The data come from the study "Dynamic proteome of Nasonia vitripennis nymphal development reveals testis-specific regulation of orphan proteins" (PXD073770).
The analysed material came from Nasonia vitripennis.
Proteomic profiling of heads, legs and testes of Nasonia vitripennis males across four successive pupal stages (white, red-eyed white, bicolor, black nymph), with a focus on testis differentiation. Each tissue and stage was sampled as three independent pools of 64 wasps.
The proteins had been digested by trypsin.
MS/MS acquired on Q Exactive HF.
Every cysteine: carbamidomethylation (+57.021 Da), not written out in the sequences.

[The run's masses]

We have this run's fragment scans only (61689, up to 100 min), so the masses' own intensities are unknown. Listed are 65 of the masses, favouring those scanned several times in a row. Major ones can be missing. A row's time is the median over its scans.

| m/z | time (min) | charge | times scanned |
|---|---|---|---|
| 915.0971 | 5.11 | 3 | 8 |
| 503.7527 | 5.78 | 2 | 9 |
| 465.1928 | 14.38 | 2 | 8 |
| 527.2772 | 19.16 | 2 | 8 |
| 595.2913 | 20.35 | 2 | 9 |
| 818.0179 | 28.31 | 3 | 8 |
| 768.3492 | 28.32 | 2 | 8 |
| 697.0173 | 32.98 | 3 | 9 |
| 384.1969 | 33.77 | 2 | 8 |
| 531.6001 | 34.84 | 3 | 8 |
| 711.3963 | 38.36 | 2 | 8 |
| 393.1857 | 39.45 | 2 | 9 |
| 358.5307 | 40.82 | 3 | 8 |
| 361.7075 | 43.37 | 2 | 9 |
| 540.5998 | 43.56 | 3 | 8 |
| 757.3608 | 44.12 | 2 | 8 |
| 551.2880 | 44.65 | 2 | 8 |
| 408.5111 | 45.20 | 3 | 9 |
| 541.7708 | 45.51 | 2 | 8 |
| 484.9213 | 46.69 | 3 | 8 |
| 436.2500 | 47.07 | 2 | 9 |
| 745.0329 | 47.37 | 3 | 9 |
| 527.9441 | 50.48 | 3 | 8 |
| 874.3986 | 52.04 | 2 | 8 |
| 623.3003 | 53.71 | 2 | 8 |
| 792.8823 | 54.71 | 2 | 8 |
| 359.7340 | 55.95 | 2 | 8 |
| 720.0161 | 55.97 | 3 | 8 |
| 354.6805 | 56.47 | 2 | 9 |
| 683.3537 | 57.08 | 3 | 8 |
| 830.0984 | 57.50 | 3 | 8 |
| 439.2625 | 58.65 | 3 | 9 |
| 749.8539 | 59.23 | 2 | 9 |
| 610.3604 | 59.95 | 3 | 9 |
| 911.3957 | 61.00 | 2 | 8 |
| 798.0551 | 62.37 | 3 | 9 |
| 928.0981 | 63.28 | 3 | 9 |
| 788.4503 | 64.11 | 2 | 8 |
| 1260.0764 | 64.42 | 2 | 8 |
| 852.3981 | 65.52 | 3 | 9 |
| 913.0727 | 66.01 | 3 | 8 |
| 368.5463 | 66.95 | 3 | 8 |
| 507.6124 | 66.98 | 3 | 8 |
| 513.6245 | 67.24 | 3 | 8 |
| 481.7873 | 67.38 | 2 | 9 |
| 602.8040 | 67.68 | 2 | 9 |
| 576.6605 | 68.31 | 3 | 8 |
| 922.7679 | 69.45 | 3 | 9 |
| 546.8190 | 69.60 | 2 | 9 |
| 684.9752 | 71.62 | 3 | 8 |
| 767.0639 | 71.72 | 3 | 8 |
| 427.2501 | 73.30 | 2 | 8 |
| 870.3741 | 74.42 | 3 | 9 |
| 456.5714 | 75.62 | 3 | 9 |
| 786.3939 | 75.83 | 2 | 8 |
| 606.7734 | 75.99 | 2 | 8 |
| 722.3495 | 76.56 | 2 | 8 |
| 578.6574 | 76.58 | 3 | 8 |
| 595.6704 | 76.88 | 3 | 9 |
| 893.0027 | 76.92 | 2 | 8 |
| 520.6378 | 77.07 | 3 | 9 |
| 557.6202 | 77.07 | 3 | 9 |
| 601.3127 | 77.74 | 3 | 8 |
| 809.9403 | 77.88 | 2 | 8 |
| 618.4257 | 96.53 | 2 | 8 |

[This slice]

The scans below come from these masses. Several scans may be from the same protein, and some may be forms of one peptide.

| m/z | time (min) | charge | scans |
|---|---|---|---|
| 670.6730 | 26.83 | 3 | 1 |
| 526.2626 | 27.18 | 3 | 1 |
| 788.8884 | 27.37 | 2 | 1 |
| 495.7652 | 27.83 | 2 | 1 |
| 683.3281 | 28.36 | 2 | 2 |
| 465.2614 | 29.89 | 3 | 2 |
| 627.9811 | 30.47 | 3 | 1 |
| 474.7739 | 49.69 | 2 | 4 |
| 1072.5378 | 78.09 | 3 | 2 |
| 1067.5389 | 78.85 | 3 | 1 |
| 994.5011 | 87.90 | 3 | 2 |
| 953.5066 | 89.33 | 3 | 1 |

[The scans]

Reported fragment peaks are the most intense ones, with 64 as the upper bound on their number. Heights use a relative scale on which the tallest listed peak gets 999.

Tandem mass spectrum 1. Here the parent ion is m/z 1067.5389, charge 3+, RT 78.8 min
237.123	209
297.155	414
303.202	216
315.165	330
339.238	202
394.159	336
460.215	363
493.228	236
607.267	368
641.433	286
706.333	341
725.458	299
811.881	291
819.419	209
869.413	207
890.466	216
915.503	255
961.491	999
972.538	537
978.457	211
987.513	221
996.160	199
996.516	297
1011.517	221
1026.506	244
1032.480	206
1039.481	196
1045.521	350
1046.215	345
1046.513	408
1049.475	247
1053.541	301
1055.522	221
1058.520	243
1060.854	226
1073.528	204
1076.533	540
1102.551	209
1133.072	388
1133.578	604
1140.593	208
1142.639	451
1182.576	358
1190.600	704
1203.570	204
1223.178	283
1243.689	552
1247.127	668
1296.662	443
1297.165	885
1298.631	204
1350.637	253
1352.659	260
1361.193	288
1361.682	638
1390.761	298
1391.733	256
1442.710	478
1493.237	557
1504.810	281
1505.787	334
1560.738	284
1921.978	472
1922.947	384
Ranking: {"NVTYEVIDITEPGKEAEKEYMQLNSVAK via the M+2 peak": "90%"}
Matched peaks:
- y17 2+, 961.491
- y23 2+ isotope, 1297.165
- y21 2+, 1190.600
- y22 2+, 1247.127
- y20 2+ isotope, 1133.578
- y26 2+, 1493.237
- y19 2+, 1076.533
- y25 2+, 1442.710
- y17, 1921.978
- y23 2+, 1296.662
- b3-H2O, 297.155
- y20 2+, 1133.072
- b5, 607.267
- b4-H2O, 460.215
- y10, 1182.576
- b6, 706.333
- int(TYE), 394.159
- b3, 315.165
- y9, 1053.541
- y14-NH3 2+, 811.881
- y24 2+, 1361.193
- y24-NH3 2+, 1352.659
- int(VTYE), 493.228
- parent-H2O 3+, 1060.854
- y8, 890.466
- b7, 819.419
- b19 2+, 1073.528

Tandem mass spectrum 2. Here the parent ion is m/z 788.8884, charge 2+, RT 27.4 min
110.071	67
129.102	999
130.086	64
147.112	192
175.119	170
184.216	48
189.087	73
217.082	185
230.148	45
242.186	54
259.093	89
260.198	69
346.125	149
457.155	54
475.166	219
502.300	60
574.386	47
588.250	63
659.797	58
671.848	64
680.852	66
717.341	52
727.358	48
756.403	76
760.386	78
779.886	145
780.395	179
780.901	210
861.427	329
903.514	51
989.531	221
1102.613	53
Ranking: {"SEEELKTEENQLK": "99%"}
Matched peaks:
- y1-H2O, 129.102
- y7, 861.427
- y8, 989.531
- b4, 475.166
- parent-H2O 2+ 2nd isotope, 780.901
- y1, 147.112
- b2, 217.082
- parent-H2O 2+ isotope, 780.395
- b3, 346.125
- parent-H2O 2+, 779.886
- int(EE), 259.093
- y6, 760.386
- a2, 189.087
- y2, 260.198
- y11 2+, 680.852
- y11-H2O 2+, 671.848
- y1-NH3, 130.086
- b5, 588.250
- y4, 502.300
- b4-H2O, 457.155
- y2-H2O, 242.186
- y9, 1102.613

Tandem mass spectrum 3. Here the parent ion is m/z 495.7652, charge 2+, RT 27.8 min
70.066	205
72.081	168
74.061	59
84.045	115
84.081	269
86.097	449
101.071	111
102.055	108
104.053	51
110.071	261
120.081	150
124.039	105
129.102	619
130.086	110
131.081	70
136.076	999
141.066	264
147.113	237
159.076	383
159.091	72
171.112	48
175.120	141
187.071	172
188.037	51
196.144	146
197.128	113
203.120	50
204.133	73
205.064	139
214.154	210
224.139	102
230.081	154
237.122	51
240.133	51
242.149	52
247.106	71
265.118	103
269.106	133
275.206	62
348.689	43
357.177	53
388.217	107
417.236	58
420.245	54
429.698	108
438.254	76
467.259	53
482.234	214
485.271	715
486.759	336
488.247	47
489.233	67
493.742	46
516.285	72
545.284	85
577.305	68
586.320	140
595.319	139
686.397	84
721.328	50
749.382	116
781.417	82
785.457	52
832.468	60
Ranking: {"QLYTPPSGK": "99%"}
Matched peaks:
- imm(Y), 136.076
- y5, 485.271
- y1-H2O, 129.102
- imm(L/I), 86.097
- parent-H2O 2+, 486.759
- imm(K-NH3), 84.081
- y1, 147.113
- a2, 214.154
- imm(P), 70.066
- y6, 586.320
- y7, 749.382
- imm(Q-NH3), 84.045
- a1, 101.071
- y1-NH3, 130.086
- y4, 388.217
- int(YT), 265.118
- b2-H2O, 224.139
- y2, 204.133
- int(YT-H2O), 247.106
- b4-NH3, 489.233
- imm(T), 74.061
- y5-H2O, 467.259
- b2, 242.149
- int(YT-CO), 237.122
- b4-H2O, 488.247

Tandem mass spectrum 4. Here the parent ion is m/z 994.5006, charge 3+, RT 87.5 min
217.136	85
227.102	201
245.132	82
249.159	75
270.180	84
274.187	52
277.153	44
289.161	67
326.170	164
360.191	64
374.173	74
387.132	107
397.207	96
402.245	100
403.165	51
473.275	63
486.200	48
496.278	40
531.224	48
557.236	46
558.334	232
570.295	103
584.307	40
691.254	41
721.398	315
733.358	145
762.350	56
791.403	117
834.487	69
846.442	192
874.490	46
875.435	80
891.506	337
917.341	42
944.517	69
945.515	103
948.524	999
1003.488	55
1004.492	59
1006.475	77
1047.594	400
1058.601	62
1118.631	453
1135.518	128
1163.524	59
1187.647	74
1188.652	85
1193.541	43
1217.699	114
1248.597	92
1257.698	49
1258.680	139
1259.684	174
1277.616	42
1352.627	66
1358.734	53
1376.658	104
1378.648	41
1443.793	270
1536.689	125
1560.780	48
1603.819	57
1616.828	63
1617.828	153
Ranking: unassigned
Several fragments fit a peptide of similar m/z: LMEPVYLCEIQCPEVAVGGIYGVLNR, 3+, precursor 993.83. Ions: b2 245.132, y2 289.161, b3 374.173, y3 402.245, y5 558.334, b5 570.295, y6 721.398, b6 733.358, y7 834.487, b7 846.442, y8 891.506, y9 948.524, b8 1006.475, y10 1047.594, y11 1118.631, b9 1135.518, y12 1217.699, b10 1248.597, b11 1376.658, y14 1443.793, b12 1536.689, y15 1603.819

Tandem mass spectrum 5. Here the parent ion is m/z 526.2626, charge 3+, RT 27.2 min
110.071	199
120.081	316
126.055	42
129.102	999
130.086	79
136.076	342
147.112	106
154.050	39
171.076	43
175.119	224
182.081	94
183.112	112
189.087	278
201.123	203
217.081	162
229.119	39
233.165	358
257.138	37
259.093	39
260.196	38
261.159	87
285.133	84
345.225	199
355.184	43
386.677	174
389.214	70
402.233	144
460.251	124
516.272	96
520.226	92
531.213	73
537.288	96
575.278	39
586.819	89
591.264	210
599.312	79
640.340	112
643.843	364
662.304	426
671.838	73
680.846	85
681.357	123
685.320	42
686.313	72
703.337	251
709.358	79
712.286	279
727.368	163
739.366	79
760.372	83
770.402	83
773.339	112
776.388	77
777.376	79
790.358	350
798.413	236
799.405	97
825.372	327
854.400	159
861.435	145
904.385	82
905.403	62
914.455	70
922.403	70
Same neutral mass as scan 2, at another charge and at about the same time. Recurring here: that scan's b2, y1, y2, y6, y7 and y11 2+.
Ranking: {"SEEELKTEENQLK": "90%"}
Matched peaks:
- y1-H2O, 129.102
- a2, 189.087
- b2, 217.081
- y7, 861.435
- y1, 147.112
- y11 2+, 680.846
- y6, 760.372
- y1-NH3, 130.086
- y11-H2O 2+, 671.838
- y2, 260.196
Another precursor seems to contribute: FLQAANACR, 2+, precursor 525.76. Ions: y1 175.119, b2 261.159, b3 389.214, b4 460.251, y4 520.226, y5 591.264, y6 662.304, y7 790.358

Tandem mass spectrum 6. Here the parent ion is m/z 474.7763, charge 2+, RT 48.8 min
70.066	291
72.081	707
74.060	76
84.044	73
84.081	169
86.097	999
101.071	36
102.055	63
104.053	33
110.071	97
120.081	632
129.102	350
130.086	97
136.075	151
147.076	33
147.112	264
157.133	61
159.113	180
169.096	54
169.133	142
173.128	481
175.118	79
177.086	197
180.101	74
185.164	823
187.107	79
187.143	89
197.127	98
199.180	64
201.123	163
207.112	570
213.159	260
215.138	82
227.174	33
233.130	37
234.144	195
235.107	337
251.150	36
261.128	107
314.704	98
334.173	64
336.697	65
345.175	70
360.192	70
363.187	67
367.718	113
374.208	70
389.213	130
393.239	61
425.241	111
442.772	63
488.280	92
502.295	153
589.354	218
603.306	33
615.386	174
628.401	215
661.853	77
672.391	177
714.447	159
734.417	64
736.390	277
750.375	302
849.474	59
Ranking: {"VLM(ox)ILESK": "99%"}
Matched peaks:
- imm(L/I), 86.097
- a2, 185.164
- imm(V), 72.081
- y1-H2O, 129.102
- y6, 736.390
- y1, 147.112
- b2, 213.159
- y5, 589.354
- y2, 234.144
- y6-CH4SO, 672.391
- imm(K-NH3), 84.081
- y7 2+, 425.241
- y1-NH3, 130.086
- imm(E-H2O), 84.044
- y3-H2O, 345.175
- b3, 360.192
- int(LM(ox)I), 374.208
- y3, 363.187
- imm(E), 102.055
- parent-CH4SO 2+, 442.772
- y7-CH4SO 2+, 393.239
- y7, 849.474
- imm(M), 104.053

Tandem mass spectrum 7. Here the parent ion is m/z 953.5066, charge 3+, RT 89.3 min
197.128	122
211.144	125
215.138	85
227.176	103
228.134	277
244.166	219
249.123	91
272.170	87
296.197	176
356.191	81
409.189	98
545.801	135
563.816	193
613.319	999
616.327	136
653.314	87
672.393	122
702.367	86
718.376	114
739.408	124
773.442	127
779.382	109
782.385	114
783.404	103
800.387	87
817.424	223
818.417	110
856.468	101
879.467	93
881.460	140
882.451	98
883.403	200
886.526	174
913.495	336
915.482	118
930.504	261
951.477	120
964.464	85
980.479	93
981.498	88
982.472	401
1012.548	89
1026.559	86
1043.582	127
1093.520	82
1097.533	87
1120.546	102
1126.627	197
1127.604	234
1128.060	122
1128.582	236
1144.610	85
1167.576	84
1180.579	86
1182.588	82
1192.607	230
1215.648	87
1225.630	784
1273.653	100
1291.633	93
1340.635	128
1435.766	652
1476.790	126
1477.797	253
Ranking: {"VQQLYNALITFMPLPPDTEITEVPK via the M+1 peak": "90%"}
Matched peaks:
- y11 2+, 613.319
- y11, 1225.630
- y13, 1435.766
- b2, 228.134
- b8, 930.504
- y10, 1128.582
- b10-NH3, 1127.604
- b7, 817.424
- y2, 244.166
- b10-H2O, 1126.627
- b9, 1043.582
- int(PL), 211.144
- int(VP), 197.128
- int(LI), 227.176
- int(TF), 249.123
- b7-NH3, 800.387
- int(PPDTEI), 653.314
- b9-NH3, 1026.559
- int(IT), 215.138
- b3, 356.191

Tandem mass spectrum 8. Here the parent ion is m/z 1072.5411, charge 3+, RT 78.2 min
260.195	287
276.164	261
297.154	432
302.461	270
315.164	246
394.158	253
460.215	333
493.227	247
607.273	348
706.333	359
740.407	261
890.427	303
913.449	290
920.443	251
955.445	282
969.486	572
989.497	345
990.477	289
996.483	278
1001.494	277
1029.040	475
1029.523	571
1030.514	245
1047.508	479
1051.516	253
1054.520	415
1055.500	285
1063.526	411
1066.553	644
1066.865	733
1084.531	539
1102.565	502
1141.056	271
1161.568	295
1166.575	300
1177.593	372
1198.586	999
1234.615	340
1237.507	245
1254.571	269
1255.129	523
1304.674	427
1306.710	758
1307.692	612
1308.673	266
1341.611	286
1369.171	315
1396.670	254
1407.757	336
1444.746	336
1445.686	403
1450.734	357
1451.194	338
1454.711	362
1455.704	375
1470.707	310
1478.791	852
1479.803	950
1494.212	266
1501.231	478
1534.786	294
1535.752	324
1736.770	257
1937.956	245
Ranking: {"NVTYEVIDITEPGKEAEKEYM(ox)QLNSVAK via the M+1 peak": "85%"}
Matched peaks:
- y10, 1198.586
- y17 2+, 969.486
- b9-H2O, 1029.523
- y19 2+, 1084.531
- y22 2+, 1255.129
- y26 2+, 1501.231
- b3-H2O, 297.154
- y23 2+, 1304.674
- y12, 1455.704
- b6, 706.333
- y25 2+, 1450.734
- b5, 607.273
- b4-H2O, 460.215
- y24 2+, 1369.171
- y20 2+, 1141.056
- y11-H2O, 1308.673
- y9-H2O, 1051.516
- int(TYE), 394.158
- int(VTYE), 493.227
- b3, 315.164
- b9-NH3, 1030.514
- y17, 1937.956

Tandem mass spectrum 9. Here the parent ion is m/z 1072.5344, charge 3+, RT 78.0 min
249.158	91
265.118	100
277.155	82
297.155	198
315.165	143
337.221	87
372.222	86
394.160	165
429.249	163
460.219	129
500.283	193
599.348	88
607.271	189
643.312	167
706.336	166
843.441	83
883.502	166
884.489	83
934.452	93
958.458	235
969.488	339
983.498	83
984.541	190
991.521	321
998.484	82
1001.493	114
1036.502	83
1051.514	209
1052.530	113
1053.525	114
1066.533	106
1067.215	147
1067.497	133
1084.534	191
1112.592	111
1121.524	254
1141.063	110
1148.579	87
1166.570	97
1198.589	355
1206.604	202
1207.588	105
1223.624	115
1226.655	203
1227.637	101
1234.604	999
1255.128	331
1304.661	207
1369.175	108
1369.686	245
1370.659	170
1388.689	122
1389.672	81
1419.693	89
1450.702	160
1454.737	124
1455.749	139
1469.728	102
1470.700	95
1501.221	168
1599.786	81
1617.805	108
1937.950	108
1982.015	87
Ranking: {"NVTYEVIDITEPGKEAEKEYM(ox)QLNSVAK via the M+1 peak": "45%", "NVTYEVIDITEP(ox)GKEAEKEYMQLNSVAK via the M+1 peak": "45%"}
Matched peaks, taking the likeliest candidate:
- y10, 1198.589
- y17 2+, 969.488
- y22 2+, 1255.128
- y24 2+ isotope, 1369.686
- y9-H2O, 1051.514
- y23 2+, 1304.661
- b3-H2O, 297.155
- y5-H2O, 500.283
- y19 2+, 1084.534
- b5, 607.271
- y26 2+, 1501.221
- b6, 706.336
- int(TYE), 394.160
- y25 2+, 1450.702
- b3, 315.165
- b4-H2O, 460.219
- y19-CH4SO 2+, 1052.530
- y20 2+, 1141.063
- y24 2+, 1369.175
- y17, 1937.950
- parent-NH3 3+, 1066.533
- b8, 934.452
- b10, 1148.579

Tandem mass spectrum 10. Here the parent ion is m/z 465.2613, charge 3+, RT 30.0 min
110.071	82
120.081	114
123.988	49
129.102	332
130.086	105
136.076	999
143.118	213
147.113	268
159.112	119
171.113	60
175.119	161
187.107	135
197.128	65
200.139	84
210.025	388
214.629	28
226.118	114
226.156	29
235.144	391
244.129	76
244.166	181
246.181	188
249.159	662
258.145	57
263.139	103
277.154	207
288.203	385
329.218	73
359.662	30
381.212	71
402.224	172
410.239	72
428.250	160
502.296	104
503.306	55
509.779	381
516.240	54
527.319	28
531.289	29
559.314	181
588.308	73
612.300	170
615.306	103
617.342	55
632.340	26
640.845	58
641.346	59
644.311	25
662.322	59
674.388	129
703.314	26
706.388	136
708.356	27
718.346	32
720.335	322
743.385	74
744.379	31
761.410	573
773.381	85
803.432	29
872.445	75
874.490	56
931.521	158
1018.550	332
Ranking: {"IYVSGISGNKEVK": "99%"}
Matched peaks:
- imm(Y), 136.076
- a2, 249.159
- y7, 761.410
- int(YV-CO), 235.144
- y10 2+, 509.779
- y1-H2O, 129.102
- y10, 1018.550
- y1, 147.113
- int(GI-CO), 143.118
- b2, 277.154
- y2, 246.181
- y11 2+, 559.314
- y9, 931.521
- int(VS), 187.107
- y6, 674.388
- int(VS-CO), 159.112
- int(VSG-H2O), 226.118
- y1-NH3, 130.086
- int(YV), 263.139
- int(VSG), 244.129
- y7 2+, 381.212
- int(GI), 171.113
- y12 2+ isotope, 641.346
- y12 2+, 640.845
- int(KE), 258.145
- y8, 874.490
- y7-NH3, 744.379

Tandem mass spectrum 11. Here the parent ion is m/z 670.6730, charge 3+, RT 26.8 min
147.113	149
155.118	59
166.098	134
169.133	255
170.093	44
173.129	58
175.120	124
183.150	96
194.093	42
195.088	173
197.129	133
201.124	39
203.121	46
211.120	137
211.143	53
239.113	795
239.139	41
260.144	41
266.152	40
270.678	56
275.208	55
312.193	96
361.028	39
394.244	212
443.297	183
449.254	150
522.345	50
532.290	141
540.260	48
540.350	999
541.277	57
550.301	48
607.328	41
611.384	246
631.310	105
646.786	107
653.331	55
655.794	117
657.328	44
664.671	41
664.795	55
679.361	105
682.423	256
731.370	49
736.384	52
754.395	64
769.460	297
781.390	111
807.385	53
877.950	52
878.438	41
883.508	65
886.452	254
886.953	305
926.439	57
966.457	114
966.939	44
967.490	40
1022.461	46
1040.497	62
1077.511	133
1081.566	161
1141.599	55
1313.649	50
Ranking: {"HTPITFGN(deam)GNSNSAAPPAKK": "98%"}
Matched peaks:
- y5, 540.350
- b2, 239.113
- y18 2+ isotope, 886.953
- y8, 769.460
- y7, 682.423
- y18 2+, 886.452
- y6, 611.384
- int(PPAK), 394.244
- y4, 443.297
- b4, 449.254
- y1, 147.113
- b5-H2O, 532.290
- a2, 211.120
- b13-H2O 2+, 655.794
- y16 2+, 781.390
- int(PITFGN(deam)), 631.310
- b6-H2O, 679.361
- int(TPI), 312.193
- int(PI-CO), 183.150
- y9, 883.508
- b7, 754.395
- b10, 1040.497
- b9, 926.439
- y5 2+, 270.678
- b13 2+, 664.795
- y2, 275.208
- y12, 1141.599
- int(PI), 211.143
- y18-NH3 2+, 877.950
- b7-H2O, 736.384
- y14, 1313.649
- b5, 550.301
- b10-H2O, 1022.461
- y14 2+, 657.328
- parent-H2O 3+, 664.671
- int(APP), 266.152

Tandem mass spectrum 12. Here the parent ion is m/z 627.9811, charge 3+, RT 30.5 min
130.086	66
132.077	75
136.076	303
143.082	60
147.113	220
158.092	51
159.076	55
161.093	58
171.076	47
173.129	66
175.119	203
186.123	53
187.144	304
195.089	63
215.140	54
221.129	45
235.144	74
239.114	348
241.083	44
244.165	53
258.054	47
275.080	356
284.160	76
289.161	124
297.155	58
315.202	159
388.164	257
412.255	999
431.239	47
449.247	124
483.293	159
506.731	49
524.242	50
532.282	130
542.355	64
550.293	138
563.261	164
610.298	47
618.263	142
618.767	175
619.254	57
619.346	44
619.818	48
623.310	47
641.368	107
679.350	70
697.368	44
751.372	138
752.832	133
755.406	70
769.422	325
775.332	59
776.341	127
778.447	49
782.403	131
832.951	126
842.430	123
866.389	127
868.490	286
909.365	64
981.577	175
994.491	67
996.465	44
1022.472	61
Ranking: {"HTPITFGNGNSNSAAPPAK via the M+1 peak": "90%", "HTPITFGN(deam)GNSNSAAPPAK": "5%"}
Matched peaks, taking the likeliest candidate:
- y4, 412.255
- b2, 239.114
- y1, 147.113
- y3, 315.202
- y5, 483.293
- b5, 550.293
- b5-H2O, 532.282
- b4, 449.247
- y9, 842.430
- y7, 641.368
- b6-H2O, 679.350
- y8, 755.406
- y1-NH3, 130.086
- b10-NH3, 1022.472
- b4-H2O, 431.239
- y11-NH3, 996.465
- b6, 697.368

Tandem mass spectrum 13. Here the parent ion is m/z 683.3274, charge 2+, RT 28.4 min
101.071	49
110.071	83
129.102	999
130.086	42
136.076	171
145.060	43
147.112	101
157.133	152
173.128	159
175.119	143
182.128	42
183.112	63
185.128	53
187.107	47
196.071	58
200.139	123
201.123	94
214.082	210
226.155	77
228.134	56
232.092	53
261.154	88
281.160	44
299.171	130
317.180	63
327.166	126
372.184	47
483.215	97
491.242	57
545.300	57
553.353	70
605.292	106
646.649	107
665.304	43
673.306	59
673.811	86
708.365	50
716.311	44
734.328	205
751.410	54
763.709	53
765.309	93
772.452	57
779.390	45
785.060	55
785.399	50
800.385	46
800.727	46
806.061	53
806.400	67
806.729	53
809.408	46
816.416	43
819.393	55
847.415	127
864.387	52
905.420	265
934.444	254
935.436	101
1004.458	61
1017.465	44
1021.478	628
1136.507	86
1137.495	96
Ranking: {"GSSISSIENTENK": "99%"}
Matched peaks:
- y1-H2O, 129.102
- y9, 1021.478
- y8, 934.444
- b3-H2O, 214.082
- y6, 734.328
- y7, 847.415
- b4-H2O, 327.166
- y5, 605.292
- y1, 147.112
- y2, 261.154
- y9-NH3, 1004.458
- y4, 491.242
- b3, 232.092
- y3-H2O, 372.184
- y6-H2O, 716.311
- b2, 145.060
- y1-NH3, 130.086

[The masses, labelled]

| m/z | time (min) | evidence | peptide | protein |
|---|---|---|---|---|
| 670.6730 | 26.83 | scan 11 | HTPITFGN(deam)GNSNSAAPPAKK | Apoptosis inhibitor 5 (A0A7M7Q944) |
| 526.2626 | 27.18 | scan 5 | SEEELKTEENQLK | Apoptosis inhibitor 5 (A0A7M7Q944) |
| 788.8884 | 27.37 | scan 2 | SEEELKTEENQLK | Apoptosis inhibitor 5 (A0A7M7Q944) |
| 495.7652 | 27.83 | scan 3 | QLYTPPSGK | Apoptosis inhibitor 5 (A0A7M7Q944) |
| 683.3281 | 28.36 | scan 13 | GSSISSIENTENK | SH3 domain-binding glutamic acid-rich protein homolog (A0A7M7HF27) |
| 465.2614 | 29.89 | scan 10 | IYVSGISGNKEVK | SH3 domain-binding glutamic acid-rich protein homolog (A0A7M7HF27) |
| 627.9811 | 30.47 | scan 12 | HTPITFGNGNSNSAAPPAK via the M+1 peak | Apoptosis inhibitor 5 (A0A7M7Q944) |
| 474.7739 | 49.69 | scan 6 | VLM(ox)ILESK | SH3 domain-binding glutamic acid-rich protein homolog (A0A7M7HF27) |
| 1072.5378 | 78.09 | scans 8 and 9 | NVTYEVIDITEPGKEAEKEYM(ox)QLNSVAK via the M+1 peak | SH3 domain-binding glutamic acid-rich protein homolog (A0A7M7HF27) |
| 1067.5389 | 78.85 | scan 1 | NVTYEVIDITEPGKEAEKEYMQLNSVAK via the M+2 peak | SH3 domain-binding glutamic acid-rich protein homolog (A0A7M7HF27) |
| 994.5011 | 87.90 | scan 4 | unknown | - |
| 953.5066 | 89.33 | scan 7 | VQQLYNALITFMPLPPDTEITEVPK via the M+1 peak | Apoptosis inhibitor 5 (A0A7M7Q944) |

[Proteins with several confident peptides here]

- Scans 1, 6, 8, 9, 10 and 13: 4 peptides of SH3 domain-binding glutamic acid-rich protein homolog (A0A7M7HF27). These scans cover residues 5-17, 23-58 and 96-108 of its 199 residues.
- Scans 2, 3, 5, 7, 11 and 12: 5 peptides of Apoptosis inhibitor 5 (A0A7M7Q944). These scans cover residues 310-334, 394-406, 458-477 and 488-496 of its 539 residues.